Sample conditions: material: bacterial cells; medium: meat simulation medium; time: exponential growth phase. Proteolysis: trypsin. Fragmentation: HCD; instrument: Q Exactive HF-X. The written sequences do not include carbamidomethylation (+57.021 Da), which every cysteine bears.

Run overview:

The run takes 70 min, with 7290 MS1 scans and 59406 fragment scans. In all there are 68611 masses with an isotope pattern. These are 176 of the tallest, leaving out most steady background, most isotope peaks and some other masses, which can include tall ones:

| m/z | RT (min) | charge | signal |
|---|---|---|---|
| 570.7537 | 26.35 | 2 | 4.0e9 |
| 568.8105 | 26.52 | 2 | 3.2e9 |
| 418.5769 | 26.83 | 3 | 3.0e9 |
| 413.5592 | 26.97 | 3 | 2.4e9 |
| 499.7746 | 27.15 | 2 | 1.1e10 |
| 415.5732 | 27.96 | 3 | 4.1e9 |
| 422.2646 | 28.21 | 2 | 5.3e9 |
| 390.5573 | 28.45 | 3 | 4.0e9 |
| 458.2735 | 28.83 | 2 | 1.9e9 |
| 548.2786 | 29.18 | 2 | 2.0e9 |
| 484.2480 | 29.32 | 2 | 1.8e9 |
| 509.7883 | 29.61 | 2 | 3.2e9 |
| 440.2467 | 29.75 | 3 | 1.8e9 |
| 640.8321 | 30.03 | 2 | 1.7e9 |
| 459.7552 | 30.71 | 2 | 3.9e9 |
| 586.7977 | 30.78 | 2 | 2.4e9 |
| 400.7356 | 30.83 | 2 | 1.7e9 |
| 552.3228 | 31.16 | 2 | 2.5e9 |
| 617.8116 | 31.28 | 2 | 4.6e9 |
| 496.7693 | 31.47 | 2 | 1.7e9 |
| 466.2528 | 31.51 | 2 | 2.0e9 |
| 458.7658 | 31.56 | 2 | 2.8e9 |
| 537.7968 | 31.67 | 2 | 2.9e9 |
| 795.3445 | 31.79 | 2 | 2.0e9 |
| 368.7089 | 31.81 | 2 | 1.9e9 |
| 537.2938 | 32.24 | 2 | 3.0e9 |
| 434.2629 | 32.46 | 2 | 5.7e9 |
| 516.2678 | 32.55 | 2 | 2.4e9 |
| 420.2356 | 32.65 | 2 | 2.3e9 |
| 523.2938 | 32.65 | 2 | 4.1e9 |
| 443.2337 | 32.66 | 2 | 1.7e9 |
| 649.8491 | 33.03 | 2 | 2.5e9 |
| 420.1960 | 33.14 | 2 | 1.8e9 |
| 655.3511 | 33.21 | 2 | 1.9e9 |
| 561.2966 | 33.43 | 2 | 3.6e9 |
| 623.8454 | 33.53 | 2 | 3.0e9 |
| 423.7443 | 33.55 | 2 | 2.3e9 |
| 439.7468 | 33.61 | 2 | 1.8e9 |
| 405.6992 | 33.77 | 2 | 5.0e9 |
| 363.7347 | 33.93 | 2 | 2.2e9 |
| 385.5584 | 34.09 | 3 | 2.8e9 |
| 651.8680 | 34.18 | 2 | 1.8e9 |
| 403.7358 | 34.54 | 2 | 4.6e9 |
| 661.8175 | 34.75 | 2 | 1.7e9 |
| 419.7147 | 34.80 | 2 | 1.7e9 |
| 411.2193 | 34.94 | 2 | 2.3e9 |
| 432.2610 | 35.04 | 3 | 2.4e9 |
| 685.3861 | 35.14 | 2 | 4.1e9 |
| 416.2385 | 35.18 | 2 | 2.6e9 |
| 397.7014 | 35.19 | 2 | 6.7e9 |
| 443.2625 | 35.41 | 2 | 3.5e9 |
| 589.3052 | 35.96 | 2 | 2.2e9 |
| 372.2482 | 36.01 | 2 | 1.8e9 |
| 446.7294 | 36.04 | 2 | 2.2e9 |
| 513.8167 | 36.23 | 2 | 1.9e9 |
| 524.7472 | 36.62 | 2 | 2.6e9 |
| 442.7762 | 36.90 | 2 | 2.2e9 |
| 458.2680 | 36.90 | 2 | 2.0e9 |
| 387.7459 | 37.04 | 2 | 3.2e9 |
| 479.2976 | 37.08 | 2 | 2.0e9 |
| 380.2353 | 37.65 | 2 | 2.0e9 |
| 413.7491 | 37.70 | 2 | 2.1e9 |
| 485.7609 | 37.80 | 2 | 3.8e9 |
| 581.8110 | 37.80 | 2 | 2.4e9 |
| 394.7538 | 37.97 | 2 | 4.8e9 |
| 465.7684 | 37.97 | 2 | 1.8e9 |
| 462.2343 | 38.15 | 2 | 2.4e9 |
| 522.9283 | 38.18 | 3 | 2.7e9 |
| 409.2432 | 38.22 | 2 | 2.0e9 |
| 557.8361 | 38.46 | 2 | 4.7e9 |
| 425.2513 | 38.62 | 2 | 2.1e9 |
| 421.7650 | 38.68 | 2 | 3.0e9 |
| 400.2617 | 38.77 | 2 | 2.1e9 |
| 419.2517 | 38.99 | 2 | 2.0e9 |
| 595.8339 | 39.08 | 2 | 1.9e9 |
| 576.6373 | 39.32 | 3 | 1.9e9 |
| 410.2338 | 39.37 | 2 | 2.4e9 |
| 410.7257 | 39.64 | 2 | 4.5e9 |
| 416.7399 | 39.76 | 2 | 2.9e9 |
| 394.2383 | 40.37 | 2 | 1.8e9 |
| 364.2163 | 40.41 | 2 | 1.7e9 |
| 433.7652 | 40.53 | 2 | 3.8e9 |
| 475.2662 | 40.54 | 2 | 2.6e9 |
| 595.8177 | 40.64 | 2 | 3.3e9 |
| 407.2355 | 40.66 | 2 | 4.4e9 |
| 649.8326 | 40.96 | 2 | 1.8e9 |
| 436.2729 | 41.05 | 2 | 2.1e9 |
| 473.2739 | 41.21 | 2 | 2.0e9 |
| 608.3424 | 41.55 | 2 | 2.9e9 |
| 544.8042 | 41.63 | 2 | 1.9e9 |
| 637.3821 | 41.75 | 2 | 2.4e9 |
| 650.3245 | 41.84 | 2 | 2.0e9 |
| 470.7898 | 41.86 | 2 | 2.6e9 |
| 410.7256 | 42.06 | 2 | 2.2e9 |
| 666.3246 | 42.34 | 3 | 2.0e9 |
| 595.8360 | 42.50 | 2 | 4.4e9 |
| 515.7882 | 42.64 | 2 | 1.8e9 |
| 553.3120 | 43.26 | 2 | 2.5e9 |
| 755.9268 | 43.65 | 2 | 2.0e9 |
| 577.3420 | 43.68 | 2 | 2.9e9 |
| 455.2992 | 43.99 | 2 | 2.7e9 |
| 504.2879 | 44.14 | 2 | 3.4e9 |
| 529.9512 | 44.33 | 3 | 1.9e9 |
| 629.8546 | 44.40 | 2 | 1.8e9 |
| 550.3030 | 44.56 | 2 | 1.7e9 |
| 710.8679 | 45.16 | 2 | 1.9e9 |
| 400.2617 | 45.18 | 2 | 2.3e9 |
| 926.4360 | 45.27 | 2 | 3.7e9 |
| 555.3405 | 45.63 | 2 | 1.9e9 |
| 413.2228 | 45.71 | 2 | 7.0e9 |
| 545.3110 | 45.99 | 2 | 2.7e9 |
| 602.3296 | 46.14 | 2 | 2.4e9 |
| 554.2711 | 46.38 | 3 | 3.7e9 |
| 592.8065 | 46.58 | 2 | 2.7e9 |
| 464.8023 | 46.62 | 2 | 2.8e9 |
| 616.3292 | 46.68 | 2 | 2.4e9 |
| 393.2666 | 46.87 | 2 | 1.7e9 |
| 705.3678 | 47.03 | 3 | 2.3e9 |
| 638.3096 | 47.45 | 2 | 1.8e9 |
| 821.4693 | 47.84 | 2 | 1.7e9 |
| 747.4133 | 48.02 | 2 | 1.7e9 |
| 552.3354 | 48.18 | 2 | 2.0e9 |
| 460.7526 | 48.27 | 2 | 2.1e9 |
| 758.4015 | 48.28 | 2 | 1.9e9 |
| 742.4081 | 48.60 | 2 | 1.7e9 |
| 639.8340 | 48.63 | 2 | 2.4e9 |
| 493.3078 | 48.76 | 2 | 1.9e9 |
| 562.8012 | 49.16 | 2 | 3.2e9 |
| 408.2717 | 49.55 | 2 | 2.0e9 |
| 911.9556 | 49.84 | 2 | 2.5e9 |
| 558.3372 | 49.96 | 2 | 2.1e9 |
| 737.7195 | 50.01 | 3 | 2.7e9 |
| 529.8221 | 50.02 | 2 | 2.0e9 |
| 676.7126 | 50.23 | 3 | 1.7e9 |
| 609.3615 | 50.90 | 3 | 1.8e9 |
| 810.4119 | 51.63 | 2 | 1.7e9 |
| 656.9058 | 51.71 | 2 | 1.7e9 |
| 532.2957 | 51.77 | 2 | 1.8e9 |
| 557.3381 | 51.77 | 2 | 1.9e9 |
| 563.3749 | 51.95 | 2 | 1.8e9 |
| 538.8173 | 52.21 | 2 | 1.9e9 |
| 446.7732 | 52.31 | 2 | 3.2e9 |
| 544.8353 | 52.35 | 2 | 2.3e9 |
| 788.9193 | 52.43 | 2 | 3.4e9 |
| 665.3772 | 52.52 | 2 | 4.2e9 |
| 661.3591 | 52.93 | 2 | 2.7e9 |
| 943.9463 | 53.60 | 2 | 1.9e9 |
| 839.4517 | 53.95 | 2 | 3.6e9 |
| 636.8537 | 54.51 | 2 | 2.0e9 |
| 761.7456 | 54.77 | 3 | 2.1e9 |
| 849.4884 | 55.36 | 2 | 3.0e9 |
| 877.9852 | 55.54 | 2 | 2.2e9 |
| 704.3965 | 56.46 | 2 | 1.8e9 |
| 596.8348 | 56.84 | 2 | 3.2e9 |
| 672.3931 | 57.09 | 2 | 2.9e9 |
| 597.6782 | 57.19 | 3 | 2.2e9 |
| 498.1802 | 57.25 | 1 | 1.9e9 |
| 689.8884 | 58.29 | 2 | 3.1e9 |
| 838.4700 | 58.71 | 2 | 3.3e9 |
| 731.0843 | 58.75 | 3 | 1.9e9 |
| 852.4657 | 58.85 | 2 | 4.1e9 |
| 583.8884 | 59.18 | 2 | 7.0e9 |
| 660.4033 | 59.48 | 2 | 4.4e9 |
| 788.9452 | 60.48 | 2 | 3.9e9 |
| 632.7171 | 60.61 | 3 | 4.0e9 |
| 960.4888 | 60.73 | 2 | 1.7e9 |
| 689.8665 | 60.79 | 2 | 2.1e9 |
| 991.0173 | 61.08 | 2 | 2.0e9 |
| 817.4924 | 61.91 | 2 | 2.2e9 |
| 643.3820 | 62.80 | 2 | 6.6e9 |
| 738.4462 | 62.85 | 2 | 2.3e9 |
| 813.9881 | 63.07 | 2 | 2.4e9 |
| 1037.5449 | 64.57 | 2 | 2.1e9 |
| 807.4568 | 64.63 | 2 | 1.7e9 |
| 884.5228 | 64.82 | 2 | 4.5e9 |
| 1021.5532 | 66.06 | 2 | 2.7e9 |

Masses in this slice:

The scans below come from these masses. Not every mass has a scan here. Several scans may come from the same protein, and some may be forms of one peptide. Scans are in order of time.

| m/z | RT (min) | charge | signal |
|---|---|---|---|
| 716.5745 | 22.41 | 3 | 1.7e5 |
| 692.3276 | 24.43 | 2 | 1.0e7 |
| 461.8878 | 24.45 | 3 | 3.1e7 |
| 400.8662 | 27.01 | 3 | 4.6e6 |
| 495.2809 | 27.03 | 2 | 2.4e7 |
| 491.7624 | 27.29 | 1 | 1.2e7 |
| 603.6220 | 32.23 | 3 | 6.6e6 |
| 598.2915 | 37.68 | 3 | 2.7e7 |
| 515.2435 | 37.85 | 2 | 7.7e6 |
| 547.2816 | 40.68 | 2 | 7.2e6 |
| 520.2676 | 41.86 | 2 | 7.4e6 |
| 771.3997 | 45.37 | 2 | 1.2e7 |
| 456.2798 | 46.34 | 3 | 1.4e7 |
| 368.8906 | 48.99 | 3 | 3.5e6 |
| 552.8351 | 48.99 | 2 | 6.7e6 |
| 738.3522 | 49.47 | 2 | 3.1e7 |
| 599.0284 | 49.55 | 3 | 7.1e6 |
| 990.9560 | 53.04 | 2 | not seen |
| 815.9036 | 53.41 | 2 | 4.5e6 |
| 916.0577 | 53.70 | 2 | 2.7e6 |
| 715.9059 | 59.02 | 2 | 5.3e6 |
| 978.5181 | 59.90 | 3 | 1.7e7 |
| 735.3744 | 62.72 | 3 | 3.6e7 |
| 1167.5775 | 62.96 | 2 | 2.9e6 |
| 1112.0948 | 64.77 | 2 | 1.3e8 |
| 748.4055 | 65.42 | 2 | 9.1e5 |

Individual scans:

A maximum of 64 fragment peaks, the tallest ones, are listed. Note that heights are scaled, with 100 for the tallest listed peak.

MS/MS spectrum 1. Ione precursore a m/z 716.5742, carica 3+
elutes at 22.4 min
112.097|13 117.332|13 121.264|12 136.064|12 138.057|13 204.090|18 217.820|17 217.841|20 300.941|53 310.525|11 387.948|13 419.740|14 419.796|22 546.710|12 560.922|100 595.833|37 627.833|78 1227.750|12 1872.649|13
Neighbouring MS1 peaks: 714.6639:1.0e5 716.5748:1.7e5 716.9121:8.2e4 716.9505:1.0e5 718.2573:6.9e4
Annotated peaks: no assignments
Candidate: no reliable match

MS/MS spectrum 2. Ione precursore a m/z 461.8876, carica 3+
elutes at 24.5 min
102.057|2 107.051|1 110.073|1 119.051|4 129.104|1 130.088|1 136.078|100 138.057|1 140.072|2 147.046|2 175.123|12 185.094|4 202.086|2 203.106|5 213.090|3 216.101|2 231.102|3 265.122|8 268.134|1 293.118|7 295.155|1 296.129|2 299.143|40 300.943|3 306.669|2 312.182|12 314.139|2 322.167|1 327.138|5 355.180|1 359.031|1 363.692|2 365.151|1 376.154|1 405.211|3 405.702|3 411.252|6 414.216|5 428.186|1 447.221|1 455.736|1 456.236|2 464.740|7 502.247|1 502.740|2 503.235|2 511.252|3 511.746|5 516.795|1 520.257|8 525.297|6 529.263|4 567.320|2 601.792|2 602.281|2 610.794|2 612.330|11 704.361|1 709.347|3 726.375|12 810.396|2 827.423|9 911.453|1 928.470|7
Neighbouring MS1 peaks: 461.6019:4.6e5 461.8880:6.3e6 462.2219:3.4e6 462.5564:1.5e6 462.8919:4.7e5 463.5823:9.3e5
Annotated peaks: 136.078 is imm. Y, 299.143 is a2, 726.375 is y6, 312.182 is y2, 175.123 is y1, 612.330 is y5, 827.423 is y7, 520.257 is y9-H2O 2+, 265.122 is int YE-CO, 464.740 is y8 2+, 928.470 is y8, 293.118 is int YE, 411.252 is y3, 525.297 is y4, 414.216 is y7 2+, 203.106 is int TT, 327.138 is b2, 185.094 is int TT-H2O, 529.263 is y9 2+, 213.090 is int ET-H2O, 405.211 is y7-H2O 2+, 709.347 is y6-NH3, 405.702 is y7-NH3 2+, 231.102 is int ET, 363.692 is y6 2+, 216.101 is int TN, 102.057 is imm. E, 810.396 is y7-NH3, 610.794 is y10 2+, 202.086 is int NS, 601.792 is y10-H2O 2+, 306.669 is y5 2+, 602.281 is y10-NH3 2+, 455.736 is y8-H2O 2+, 355.180 is y6-NH3 2+, 428.186 is a3, 110.073 is imm. H, 911.453 is y8-NH3, 295.155 is y2-NH3
Candidate: YYETTNSNVHR, 99%

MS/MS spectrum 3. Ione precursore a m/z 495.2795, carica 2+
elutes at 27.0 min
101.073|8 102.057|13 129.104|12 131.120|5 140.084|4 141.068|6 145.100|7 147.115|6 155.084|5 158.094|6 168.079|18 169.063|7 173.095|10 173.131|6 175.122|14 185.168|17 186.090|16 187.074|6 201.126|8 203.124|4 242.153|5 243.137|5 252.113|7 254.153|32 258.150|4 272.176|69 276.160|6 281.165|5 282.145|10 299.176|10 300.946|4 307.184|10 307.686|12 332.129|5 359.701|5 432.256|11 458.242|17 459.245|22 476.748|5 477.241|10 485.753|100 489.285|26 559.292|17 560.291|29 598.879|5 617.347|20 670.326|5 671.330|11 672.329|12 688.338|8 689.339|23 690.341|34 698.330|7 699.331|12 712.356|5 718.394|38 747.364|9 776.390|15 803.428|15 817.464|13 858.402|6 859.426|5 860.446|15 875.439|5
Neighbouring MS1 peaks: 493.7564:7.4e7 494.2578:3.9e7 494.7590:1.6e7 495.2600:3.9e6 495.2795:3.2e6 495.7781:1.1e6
Annotated peaks: 718.394 is y7, 254.153 is b3-H2O, 489.285 is y5, 617.347 is y6, 175.122 is y1, 817.464 is y8, 173.095 is b2, 101.073 is imm. Q, 145.100 is a2, 158.094 is y1-NH3, 155.084 is b2-H2O, 359.701 is y7 2+, 258.150 is int GIS
Candidate: ATVTQGGISR, 99%
Further peaks fit a co-eluting peptide: QGIETGEPR (2+), giving 186.090 is b2, 272.176 is y2, 299.176 is b3, 458.242 is y4, 559.292 is y5, 688.338 is y6

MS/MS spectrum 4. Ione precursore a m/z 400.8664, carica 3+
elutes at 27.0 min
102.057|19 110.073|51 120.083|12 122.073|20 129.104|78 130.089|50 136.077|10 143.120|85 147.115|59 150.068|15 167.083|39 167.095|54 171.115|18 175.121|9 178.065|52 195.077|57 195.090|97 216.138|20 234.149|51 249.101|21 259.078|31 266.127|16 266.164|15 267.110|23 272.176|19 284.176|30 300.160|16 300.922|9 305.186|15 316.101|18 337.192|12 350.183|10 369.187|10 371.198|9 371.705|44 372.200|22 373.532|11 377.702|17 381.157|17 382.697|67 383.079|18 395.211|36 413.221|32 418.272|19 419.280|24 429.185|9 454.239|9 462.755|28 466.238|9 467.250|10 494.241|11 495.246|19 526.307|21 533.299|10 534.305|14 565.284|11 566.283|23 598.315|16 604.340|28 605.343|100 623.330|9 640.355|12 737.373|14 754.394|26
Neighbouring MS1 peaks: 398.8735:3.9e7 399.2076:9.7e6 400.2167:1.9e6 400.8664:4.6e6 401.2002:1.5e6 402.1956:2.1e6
Annotated peaks: 129.104 is y1-H2O, 147.115 is y1, 110.073 is imm. H, 130.089 is y1-NH3, 395.211 is y3-H2O, 413.221 is y3, 259.078 is b2-H2O, 284.176 is y2, 462.755 is y8 2+, 754.394 is y6, 526.307 is y4, 102.057 is a1, 316.101 is b3-H2O, 377.702 is y6 2+, 266.164 is y2-H2O, 737.373 is y6-NH3, 640.355 is y5, 494.241 is int NIEH, 369.187 is y6-NH3 2+, 454.239 is y8-NH3 2+, 429.185 is b4-H2O, 623.330 is y5-NH3
Candidate: EM(ox)GINNIEHK, 99%

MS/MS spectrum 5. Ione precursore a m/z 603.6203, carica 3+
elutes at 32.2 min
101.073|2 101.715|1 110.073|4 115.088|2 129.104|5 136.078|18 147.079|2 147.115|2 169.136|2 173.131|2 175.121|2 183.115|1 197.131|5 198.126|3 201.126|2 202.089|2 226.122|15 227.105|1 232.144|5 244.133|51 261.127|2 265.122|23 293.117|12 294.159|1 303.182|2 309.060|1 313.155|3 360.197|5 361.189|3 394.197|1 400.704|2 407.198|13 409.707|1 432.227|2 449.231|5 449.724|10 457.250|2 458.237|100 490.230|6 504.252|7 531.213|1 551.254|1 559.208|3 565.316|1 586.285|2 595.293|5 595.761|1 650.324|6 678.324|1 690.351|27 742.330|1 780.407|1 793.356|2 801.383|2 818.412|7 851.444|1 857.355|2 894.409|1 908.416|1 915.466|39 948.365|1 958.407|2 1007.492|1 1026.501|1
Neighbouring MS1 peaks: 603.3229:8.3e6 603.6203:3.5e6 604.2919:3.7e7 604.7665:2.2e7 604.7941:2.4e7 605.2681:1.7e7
Annotated peaks: 136.078 is imm. Y, 129.104 is a2, 595.293 is y5, 110.073 is imm. H, 303.182 is y3, 857.355 is y7, 432.227 is y4, 175.121 is y1, 958.407 is y8, 793.356 is y7-CH4SO, 101.073 is imm. Q, 742.330 is y6, 780.407 is b8, 894.409 is y8-CH4SO, 851.444 is b9, 294.159 is b3, 565.316 is b6
Candidate: GVHTLGSQATDM(ox)YEGAR, 90%

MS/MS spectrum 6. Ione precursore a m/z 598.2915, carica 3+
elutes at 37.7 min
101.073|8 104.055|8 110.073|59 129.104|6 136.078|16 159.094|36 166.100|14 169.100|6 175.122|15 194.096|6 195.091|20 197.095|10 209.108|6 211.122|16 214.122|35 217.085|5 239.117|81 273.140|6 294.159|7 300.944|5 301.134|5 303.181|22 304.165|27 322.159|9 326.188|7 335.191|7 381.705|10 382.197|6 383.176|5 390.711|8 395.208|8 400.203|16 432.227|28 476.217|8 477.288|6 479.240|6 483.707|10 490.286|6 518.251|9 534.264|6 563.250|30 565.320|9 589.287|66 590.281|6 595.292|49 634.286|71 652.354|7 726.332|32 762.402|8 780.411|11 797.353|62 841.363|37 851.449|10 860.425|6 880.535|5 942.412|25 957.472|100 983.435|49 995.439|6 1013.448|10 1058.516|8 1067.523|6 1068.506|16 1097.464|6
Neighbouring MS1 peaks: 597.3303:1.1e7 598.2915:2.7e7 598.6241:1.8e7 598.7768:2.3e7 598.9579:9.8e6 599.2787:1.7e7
Against scan 5, the neutral mass is about 15.99 Da lighter. Recurring here: that scan's b3, b6, b8, b9, y1, y3, y4 and y5. Moved by the same mass: that scan's y6 to 726.332, y7 to 841.363, y8 to 942.412.
Annotated peaks: 634.286 is y12-H2O 2+, 110.073 is imm. H, 595.292 is y5, 841.363 is y7, 726.332 is y6, 432.227 is y4, 942.412 is y8, 303.181 is y3, 136.078 is imm. Y, 175.122 is y1, 780.411 is b8, 851.449 is b9, 381.705 is b8-H2O 2+, 1013.448 is y9, 565.320 is b6, 762.402 is b8-H2O, 101.073 is imm. Q, 395.208 is b4, 104.055 is imm. M, 390.711 is b8 2+, 294.159 is b3, 652.354 is b7, 1067.523 is b11, 534.264 is b11 2+, 995.439 is y9-H2O, 129.104 is a2, 382.197 is b8-NH3 2+, 490.286 is b5-H2O
Candidate: GVHTLGSQATDMYEGAR, 99%
Further peaks fit a co-eluting peptide: VNWYASGDER (2+), giving 214.122 is b2, 304.165 is y2, 400.203 is b3, 476.217 is y4, 563.250 is y5, 797.353 is y7, 983.435 is y8

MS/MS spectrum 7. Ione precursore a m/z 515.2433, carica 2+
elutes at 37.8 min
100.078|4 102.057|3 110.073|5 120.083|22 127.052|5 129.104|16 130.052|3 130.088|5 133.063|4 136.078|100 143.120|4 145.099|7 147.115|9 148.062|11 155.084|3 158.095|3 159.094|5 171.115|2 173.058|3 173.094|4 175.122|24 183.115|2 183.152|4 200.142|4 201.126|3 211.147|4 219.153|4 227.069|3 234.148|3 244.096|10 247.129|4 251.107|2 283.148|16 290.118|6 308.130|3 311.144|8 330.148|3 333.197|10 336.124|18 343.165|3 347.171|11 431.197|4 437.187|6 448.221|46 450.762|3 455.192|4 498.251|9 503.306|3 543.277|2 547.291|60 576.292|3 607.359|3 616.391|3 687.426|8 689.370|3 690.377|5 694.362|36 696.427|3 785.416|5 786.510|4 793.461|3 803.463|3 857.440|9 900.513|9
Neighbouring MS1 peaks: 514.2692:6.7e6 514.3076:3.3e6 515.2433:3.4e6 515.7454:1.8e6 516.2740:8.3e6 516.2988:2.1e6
Annotated peaks: 136.078 is imm. Y, 547.291 is y5, 448.221 is y4, 694.362 is y6, 175.122 is y1, 120.083 is imm. F, 336.124 is b3, 283.148 is int YF-CO, 347.171 is y3, 311.144 is int YF, 431.197 is y4-NH3, 158.095 is y1-NH3, 201.126 is int VT, 173.058 is b2, 330.148 is y3-NH3, 308.130 is a3, 183.115 is int VT-H2O
Candidate: GDYFVTGDR, 99%

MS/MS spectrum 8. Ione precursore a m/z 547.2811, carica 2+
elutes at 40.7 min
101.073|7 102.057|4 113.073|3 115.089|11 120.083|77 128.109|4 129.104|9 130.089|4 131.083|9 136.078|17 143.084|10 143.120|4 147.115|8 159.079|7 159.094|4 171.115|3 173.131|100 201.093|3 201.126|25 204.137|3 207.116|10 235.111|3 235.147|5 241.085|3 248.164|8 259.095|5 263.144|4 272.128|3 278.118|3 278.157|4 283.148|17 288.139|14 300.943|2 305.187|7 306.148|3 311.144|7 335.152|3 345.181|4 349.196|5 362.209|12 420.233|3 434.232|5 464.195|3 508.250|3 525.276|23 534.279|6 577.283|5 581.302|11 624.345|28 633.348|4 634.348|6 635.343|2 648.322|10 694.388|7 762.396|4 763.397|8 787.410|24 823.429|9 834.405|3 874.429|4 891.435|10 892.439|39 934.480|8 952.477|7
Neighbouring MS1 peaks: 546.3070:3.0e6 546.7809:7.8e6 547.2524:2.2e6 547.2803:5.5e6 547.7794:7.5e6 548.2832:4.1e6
Annotated peaks: 120.083 is imm. F, 624.345 is y5, 787.410 is y6, 525.276 is y4, 136.078 is imm. Y, 288.139 is b3-H2O, 362.209 is y3, 131.083 is a2, 129.104 is y1-H2O, 934.480 is y7, 147.115 is y1, 248.164 is y2, 159.079 is b2, 278.157 is a3, 263.144 is y4 2+, 130.089 is y1-NH3, 345.181 is y3-NH3, 508.250 is y4-NH3, 306.148 is b3
Candidate: ASFYVYNTK with an M+1 precursor, 99%

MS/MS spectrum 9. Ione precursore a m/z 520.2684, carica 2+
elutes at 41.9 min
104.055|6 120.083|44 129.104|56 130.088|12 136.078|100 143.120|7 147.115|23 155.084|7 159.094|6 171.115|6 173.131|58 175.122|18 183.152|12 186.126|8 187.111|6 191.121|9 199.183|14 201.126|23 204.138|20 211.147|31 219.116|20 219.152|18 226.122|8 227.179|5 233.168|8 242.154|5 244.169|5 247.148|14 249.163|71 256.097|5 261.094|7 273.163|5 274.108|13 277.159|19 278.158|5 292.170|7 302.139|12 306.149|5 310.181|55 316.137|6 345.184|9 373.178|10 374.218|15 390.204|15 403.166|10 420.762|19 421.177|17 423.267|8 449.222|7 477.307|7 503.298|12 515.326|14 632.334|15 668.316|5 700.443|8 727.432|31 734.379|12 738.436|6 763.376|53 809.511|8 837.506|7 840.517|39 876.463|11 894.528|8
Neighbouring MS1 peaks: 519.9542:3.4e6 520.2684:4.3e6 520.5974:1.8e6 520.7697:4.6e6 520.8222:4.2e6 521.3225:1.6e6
Annotated peaks: 136.078 is imm. Y, 249.163 is a2, 129.104 is y1-H2O, 763.376 is y6, 147.115 is y1, 277.159 is b2, 632.334 is y5, 390.204 is y3, 130.088 is y1-NH3, 876.463 is y7, 373.178 is y3-NH3, 104.055 is imm. M
Candidate: YLMEINEK, 98%

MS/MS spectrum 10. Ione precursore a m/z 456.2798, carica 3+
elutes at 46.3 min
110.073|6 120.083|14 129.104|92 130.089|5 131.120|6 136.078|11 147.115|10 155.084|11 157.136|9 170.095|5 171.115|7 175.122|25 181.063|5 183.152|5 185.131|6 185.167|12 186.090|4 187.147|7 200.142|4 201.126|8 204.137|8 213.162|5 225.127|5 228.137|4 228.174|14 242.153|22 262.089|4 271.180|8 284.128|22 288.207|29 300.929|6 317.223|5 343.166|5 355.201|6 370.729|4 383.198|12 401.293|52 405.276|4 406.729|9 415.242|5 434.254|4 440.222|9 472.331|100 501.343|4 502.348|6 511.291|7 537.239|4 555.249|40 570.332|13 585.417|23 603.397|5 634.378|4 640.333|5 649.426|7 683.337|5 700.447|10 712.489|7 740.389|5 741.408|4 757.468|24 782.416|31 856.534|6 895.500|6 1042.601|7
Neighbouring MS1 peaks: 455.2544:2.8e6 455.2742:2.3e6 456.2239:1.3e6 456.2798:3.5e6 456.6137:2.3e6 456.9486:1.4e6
Annotated peaks: 472.331 is y4, 401.293 is y3, 555.249 is int PGEVGD, 782.416 is b8, 288.207 is y2, 175.122 is y1, 757.468 is y7, 585.417 is y5, 284.128 is int PGE, 228.174 is b2, 570.332 is y11 2+, 383.198 is b8-NH3 2+, 155.084 is int PG, 700.447 is y6, 440.222 is int PGEVG, 157.136 is int IA-CO, 271.180 is y2-NH3, 511.291 is b5, 1042.601 is y10, 856.534 is y8, 185.131 is int IA, 895.500 is b9, 343.166 is int GEVG, 634.378 is y12 2+
Candidate: VKPGEVGDIAILR, 99%

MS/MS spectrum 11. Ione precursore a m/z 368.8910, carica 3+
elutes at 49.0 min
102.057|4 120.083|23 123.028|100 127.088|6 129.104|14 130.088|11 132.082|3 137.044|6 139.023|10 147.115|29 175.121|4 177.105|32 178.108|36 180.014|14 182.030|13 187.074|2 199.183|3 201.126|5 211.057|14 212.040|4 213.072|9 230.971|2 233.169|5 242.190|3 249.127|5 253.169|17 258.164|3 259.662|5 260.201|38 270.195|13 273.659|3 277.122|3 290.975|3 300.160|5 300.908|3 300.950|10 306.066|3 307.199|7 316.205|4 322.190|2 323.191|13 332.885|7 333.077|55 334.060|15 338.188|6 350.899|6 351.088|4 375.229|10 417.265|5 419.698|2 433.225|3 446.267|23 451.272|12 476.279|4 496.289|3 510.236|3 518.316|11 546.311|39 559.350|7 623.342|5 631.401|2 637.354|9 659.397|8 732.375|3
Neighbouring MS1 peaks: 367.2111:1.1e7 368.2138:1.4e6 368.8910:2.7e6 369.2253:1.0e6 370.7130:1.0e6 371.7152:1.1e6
Annotated peaks: 546.311 is b4, 260.201 is y2, 147.115 is y1, 446.267 is y4, 120.083 is imm. F, 253.169 is b2-NH3, 129.104 is y1-H2O, 270.195 is b2, 130.088 is y1-NH3, 518.316 is a4, 375.229 is y3, 659.397 is b5, 559.350 is y5, 127.088 is b2-NH3 2+, 300.160 is int LAD, 417.265 is b3, 102.057 is imm. E, 433.225 is int RFE, 242.190 is y2-H2O, 273.659 is b4 2+, 496.289 is y8 2+, 631.401 is a5
Candidate: LRFELADIK, 99%

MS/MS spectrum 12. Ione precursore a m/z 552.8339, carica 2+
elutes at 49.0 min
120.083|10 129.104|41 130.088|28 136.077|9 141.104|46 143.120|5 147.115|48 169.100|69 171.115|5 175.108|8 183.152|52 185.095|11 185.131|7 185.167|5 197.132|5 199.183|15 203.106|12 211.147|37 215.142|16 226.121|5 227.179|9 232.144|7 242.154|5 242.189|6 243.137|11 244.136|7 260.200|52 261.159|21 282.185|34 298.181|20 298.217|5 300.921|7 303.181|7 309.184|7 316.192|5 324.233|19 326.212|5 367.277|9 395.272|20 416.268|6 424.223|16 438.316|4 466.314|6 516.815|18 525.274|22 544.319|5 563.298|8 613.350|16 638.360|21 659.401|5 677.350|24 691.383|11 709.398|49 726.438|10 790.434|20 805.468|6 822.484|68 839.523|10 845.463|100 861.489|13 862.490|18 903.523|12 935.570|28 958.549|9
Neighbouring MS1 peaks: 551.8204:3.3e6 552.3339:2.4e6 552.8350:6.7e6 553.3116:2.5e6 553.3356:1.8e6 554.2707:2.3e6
Annotated peaks: 169.100 is b2, 822.484 is y7, 183.152 is int PI-CO, 709.398 is y6, 147.115 is y1, 141.104 is a2, 129.104 is y1-H2O, 211.147 is int PI, 282.185 is b3, 935.570 is y8, 130.088 is y1-NH3, 525.274 is y4, 261.159 is y2, 638.360 is y5, 395.272 is b4, 324.233 is int PIL, 516.815 is y9 2+, 215.142 is int LT, 424.223 is y3, 199.183 is int IL-CO, 691.383 is y6-H2O, 367.277 is a4, 227.179 is int IL, 136.077 is imm. Y, 244.136 is y2-NH3, 185.131 is int LA, 466.314 is b5, 298.217 is int ILA, 197.132 is int LT-H2O, 438.316 is a5
Candidate: APILALTYNK with an M+1 precursor, 90%

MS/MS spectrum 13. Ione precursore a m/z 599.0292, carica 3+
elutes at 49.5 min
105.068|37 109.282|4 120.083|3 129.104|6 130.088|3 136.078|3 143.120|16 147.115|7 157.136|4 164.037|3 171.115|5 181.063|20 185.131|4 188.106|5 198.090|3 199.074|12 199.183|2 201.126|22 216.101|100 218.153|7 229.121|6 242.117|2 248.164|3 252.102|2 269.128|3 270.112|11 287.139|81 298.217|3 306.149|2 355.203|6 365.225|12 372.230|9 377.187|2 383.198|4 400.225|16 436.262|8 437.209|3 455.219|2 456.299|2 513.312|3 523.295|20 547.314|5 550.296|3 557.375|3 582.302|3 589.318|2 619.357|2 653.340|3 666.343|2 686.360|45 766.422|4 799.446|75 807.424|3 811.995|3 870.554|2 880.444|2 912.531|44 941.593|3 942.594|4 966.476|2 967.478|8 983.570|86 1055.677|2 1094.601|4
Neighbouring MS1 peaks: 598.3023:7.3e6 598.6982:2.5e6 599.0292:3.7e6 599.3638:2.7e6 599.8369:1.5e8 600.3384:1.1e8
Annotated peaks: no assignments
Candidate: unidentified

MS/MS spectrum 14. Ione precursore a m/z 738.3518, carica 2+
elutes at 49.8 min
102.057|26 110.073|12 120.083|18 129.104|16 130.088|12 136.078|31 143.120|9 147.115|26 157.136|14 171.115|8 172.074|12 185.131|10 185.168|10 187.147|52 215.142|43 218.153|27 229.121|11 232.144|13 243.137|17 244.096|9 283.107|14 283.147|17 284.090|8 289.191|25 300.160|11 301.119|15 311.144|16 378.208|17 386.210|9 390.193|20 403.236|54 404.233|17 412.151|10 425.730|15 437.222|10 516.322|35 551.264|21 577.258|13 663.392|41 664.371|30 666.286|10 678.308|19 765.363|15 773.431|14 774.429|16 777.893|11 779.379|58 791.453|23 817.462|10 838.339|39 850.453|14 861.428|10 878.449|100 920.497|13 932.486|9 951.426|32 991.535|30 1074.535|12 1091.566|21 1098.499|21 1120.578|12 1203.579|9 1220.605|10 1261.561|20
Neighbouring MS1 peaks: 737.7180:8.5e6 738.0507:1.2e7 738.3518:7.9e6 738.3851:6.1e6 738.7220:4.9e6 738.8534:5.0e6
Annotated peaks: 187.147 is a2, 215.142 is b2, 838.339 is y7, 951.426 is y8, 136.078 is imm. Y, 1098.499 is y9, 1261.561 is y10, 678.308 is y6, 120.083 is imm. F, 378.208 is b3, 577.258 is y5
Candidate: TIYFLCTGNACR, 99%
Further peaks fit a co-eluting peptide: LGEHNIDVLEGNEQFINAAK (3+), giving 147.115 is y1, 171.115 is b2, 218.153 is y2, 289.191 is y3, 300.160 is b3, 403.236 is y4, 437.222 is b4, 516.322 is y5, 551.264 is b5, 663.392 is y6, 779.379 is b7, 791.453 is y7, 878.449 is b8, 920.497 is y8, 991.535 is b9, 1091.566 is y10, 1120.578 is b10, 1220.605 is y11

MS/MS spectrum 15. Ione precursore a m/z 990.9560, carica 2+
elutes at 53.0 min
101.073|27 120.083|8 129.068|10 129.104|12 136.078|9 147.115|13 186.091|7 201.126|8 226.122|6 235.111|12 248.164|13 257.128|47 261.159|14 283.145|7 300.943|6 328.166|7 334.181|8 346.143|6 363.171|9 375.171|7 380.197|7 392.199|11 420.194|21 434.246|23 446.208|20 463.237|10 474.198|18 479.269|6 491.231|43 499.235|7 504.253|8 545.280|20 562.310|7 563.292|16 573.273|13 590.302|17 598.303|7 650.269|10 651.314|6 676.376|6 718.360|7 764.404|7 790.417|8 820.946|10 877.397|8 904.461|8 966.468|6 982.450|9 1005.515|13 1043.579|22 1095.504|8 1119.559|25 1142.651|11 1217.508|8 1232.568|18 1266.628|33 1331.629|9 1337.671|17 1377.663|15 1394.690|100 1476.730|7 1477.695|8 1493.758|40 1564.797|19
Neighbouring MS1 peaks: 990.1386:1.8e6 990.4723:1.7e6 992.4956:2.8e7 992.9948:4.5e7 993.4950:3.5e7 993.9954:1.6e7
Annotated peaks: 1232.568 is y10, 261.159 is y2, 147.115 is y1, 129.104 is y1-H2O, 650.269 is b5, 1331.629 is y11, 982.450 is precursor-NH3 2+, 1217.508 is b10, 1095.504 is y9, 201.126 is a2, 504.253 is y4, 120.083 is imm. F, 764.404 is y6, 966.468 is y8, 651.314 is y5
Candidate: DICNFVHESDLFNENK, 90%

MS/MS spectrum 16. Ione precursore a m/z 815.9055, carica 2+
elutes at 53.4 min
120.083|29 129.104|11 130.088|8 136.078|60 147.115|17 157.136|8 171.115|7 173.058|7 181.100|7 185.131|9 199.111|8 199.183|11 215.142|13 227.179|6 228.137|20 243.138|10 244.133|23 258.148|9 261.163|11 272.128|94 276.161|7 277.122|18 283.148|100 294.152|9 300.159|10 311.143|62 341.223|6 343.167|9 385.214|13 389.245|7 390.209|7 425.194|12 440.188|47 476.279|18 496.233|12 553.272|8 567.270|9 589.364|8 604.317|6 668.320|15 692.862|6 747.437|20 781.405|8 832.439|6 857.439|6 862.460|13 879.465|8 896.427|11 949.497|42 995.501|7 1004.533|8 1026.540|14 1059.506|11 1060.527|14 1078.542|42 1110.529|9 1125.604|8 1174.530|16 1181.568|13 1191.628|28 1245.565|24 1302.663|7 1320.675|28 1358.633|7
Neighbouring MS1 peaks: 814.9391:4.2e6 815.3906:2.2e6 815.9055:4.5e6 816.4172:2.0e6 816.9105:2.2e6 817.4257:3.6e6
Annotated peaks: 283.148 is a2, 311.143 is b2, 136.078 is imm. Y, 440.188 is b3, 949.497 is y9, 1078.542 is y10, 120.083 is imm. F, 1320.675 is y12, 1191.628 is y11, 747.437 is y7, 277.122 is int FE, 476.279 is y4, 147.115 is y1, 1060.527 is y10-H2O, 862.460 is y8, 215.142 is int TL, 129.104 is y1-H2O, 243.138 is int EL, 258.148 is y2-H2O, 553.272 is b4, 130.088 is y1-NH3, 589.364 is y5, 390.209 is int FEL, 276.161 is y2, 389.245 is y3, 1302.663 is y12-H2O
Candidate: YFELESDGTLSLEK, 99%
Further peaks fit a co-eluting peptide: DGVIADYDITAAMM(ox)K (2+), giving 173.058 is b2, 272.128 is b3, 294.152 is y2, 385.214 is b4, 425.194 is y3, 496.233 is y4, 567.270 is y5, 668.320 is y6, 781.405 is y7, 1059.506 is y9, 1174.530 is y10, 1245.565 is y11

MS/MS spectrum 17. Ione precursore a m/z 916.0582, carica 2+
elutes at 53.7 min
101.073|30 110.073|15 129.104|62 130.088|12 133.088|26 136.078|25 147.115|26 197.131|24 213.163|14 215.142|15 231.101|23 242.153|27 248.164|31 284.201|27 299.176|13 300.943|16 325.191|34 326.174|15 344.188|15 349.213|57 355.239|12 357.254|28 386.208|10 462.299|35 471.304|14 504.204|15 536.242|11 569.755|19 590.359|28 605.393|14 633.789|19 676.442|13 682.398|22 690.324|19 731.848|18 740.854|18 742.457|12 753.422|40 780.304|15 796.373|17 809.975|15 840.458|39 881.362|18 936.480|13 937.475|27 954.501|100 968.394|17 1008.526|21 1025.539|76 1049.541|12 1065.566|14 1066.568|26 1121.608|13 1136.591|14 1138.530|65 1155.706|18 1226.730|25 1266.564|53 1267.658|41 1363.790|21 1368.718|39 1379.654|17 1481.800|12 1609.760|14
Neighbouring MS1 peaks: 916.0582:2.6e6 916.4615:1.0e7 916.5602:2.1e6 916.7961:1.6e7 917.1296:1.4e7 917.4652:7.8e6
Annotated peaks: 129.104 is y1-H2O, 357.254 is y3, 284.201 is b3, 147.115 is y1, 1226.730 is y12, 682.398 is y13 2+, 1363.790 is y13, 809.975 is y16 2+, 110.073 is imm. H, 213.163 is b2, 471.304 is y4, 130.088 is y1-NH3, 742.457 is y7
Candidate: IVALAHASNVLGTINPIK, 90%

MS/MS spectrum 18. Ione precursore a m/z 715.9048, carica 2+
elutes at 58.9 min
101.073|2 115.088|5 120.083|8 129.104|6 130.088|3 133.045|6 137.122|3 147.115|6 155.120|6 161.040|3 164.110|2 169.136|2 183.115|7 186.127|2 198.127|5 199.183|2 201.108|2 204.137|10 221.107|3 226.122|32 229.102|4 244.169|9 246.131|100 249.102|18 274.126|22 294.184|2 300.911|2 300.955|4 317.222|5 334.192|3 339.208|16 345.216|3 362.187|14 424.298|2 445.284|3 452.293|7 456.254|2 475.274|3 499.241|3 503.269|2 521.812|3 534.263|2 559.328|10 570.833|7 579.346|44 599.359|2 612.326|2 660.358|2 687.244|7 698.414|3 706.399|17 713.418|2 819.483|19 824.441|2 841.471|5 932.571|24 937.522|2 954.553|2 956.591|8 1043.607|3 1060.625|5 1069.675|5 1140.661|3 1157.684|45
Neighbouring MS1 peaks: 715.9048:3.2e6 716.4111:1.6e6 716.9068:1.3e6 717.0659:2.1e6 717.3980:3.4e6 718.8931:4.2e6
Annotated peaks: 246.131 is a2, 1157.684 is y10, 579.346 is y10 2+, 226.122 is int PQ, 932.571 is y8, 274.126 is b2, 819.483 is y7, 706.399 is y6, 339.208 is int LPQ, 204.137 is y2, 559.328 is y5, 120.083 is imm. F, 570.833 is y10-NH3 2+, 452.293 is int LPQL, 147.115 is y1, 133.045 is a1, 129.104 is y1-H2O, 198.127 is int PQ-CO, 1060.625 is y9, 317.222 is y3, 130.088 is y1-NH3, 1140.661 is y10-NH3, 499.241 is b4, 1043.607 is y9-NH3, 445.284 is y4, 101.073 is imm. Q, 186.127 is y2-H2O, 503.269 is int LFNQ, 612.326 is b5
Candidate: CLPQLLFNQLGK, 99%

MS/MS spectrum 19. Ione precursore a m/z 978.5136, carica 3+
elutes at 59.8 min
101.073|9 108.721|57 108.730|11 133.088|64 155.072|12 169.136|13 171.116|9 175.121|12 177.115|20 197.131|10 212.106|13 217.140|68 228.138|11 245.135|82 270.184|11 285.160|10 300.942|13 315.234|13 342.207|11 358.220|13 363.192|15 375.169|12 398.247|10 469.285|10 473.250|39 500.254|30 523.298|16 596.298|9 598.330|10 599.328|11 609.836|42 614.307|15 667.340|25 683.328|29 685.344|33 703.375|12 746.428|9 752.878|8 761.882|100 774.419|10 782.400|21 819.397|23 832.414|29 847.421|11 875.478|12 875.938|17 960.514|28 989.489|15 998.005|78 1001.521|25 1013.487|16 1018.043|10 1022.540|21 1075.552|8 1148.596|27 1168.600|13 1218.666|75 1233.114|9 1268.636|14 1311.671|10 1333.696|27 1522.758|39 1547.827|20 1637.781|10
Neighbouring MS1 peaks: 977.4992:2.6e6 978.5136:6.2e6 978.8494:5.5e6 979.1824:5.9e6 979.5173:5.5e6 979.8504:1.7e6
Annotated peaks: no assignments
Candidate: no confident match

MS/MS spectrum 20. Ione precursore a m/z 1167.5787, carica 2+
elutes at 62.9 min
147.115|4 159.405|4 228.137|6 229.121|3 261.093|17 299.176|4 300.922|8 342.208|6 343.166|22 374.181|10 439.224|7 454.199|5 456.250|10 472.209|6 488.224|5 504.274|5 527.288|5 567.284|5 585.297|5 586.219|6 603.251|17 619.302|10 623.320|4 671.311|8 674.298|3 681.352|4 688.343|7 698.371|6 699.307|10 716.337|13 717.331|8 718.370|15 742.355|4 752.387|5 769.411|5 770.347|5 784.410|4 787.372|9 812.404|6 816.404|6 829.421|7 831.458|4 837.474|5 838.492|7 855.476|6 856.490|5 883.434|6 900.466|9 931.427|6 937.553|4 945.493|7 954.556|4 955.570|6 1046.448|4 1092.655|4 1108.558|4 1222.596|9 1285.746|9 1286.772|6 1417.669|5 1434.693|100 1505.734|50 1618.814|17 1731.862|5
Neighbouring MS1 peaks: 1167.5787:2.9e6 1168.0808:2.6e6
Annotated peaks: 1434.693 is y12, 1505.734 is y13, 343.166 is int LND, 261.093 is b2, 603.251 is b5, 1618.814 is y14, 718.370 is y6, 716.337 is b6, 456.250 is int LNDL, 619.302 is y5, 374.181 is b3, 699.307 is b6-NH3, 900.466 is b8, 1222.596 is y10, 717.331 is int PDNYNI, 688.343 is a6, 945.493 is y8, 829.421 is b7, 342.208 is int DLL, 228.137 is int LN, 586.219 is b5-NH3, 472.209 is int ELND, 812.404 is b7-NH3, 883.434 is b8-NH3, 1417.669 is y12-NH3, 504.274 is y4, 488.224 is b4, 147.115 is y1, 1108.558 is y9, 831.458 is y7, 229.121 is int DL
Candidate: MELNDLLAPDNYNIVDDIEK, 99%

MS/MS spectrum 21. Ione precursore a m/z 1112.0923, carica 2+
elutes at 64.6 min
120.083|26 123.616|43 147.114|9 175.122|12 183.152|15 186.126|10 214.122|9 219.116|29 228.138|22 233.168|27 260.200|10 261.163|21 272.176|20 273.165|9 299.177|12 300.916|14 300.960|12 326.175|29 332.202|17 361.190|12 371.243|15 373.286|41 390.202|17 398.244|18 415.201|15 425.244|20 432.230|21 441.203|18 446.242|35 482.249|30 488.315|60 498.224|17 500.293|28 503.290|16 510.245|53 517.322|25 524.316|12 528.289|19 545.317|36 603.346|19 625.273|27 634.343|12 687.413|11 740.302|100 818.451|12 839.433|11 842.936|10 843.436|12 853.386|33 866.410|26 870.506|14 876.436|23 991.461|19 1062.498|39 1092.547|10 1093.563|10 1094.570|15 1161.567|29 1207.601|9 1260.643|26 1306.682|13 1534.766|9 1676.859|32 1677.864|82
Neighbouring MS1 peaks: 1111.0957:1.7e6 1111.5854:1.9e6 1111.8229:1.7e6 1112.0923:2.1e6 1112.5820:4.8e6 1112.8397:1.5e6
Annotated peaks: no assignments
Candidate: no confident match

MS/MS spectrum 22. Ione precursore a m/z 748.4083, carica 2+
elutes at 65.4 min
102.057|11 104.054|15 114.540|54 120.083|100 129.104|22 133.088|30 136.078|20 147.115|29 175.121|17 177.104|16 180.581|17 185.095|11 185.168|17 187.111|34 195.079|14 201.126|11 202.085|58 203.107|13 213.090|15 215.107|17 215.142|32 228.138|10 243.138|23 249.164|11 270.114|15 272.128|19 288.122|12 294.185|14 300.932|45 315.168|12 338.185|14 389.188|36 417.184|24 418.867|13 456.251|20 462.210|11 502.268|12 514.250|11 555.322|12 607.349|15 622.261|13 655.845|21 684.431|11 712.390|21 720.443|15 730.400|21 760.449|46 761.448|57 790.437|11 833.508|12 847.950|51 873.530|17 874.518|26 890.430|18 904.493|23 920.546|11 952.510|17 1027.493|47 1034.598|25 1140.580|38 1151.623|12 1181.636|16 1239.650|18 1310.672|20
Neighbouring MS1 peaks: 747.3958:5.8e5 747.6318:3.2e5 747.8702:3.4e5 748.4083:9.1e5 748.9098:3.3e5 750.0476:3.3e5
Annotated peaks: 120.083 is imm. F, 202.085 is b2, 147.115 is y1, 1034.598 is y9, 129.104 is y1-H2O, 1181.636 is y10, 607.349 is y5, 720.443 is y6, 104.054 is imm. M, 294.185 is y2, 833.508 is y7, 315.168 is b3, 102.057 is imm. E, 920.546 is y8, 462.210 is b4
Candidate: SNIM(ox)NSILEAIFK, 99%

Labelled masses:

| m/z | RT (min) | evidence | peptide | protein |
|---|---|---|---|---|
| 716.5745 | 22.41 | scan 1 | unlabelled | - |
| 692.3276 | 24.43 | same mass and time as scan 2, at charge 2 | YYETTNSNVHR | sufS |
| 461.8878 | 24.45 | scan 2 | YYETTNSNVHR | sufS |
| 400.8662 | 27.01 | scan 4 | EM(ox)GINNIEHK | dptF |
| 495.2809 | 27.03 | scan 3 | ATVTQGGISR | MarR family transcriptional regulator (A0A1D2LJZ3) |
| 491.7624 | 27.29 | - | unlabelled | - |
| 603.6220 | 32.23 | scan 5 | GVHTLGSQATDM(ox)YEGAR | sufS |
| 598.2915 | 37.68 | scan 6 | GVHTLGSQATDMYEGAR | sufS |
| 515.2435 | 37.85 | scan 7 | GDYFVTGDR | Acyl--CoA ligase (A0A1D2KGC6) |
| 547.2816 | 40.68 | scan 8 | ASFYVYNTK with an M+1 precursor | sufS |
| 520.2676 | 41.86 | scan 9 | YLMEINEK | dptF |
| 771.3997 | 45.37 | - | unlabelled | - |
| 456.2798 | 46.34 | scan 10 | VKPGEVGDIAILR | Acyl--CoA ligase (A0A1D2KGC6) |
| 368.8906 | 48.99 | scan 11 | LRFELADIK | Acyl--CoA ligase (A0A1D2KGC6) |
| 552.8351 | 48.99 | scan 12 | APILALTYNK with an M+1 precursor | pyk |
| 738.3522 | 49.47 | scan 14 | TIYFLCTGNACR | arsC |
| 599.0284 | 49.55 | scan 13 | unlabelled | - |
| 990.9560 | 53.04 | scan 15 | DICNFVHESDLFNENK | dptF |
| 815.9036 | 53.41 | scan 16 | YFELESDGTLSLEK | sufS |
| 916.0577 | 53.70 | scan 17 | IVALAHASNVLGTINPIK | sufS |
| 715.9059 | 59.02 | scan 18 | CLPQLLFNQLGK | dptF |
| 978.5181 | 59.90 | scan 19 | unlabelled | - |
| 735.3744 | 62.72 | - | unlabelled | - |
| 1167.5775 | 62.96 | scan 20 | MELNDLLAPDNYNIVDDIEK | Acyl--CoA ligase (A0A1D2KGC6) |
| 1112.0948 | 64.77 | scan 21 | unlabelled | - |
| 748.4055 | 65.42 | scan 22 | SNIM(ox)NSILEAIFK | dptF |

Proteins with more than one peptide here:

- Scans 2, 5, 6, 8, 16 and 17: 5 peptides of Cysteine desulfurase (sufS, A0A1D2JWC2). These scans cover residues 44-71, 141-154, 165-182 and 380-388 of its 410 residues.
- Scans 4, 9, 15, 18 and 22: 5 peptides of DNA phosphorothioation-dependent restriction protein DptF (dptF, A0A1D2LKS2). These scans cover residues 156-171, 229-238, 250-262, 292-303 and 541-548 of its 567 residues.
- Scans 7, 10, 11 and 20: 4 peptides of Acyl--CoA ligase (CNY62_06000, A0A1D2KGC6). These scans cover residues 1-20, 105-113, 360-372 and 394-402 of its 521 residues.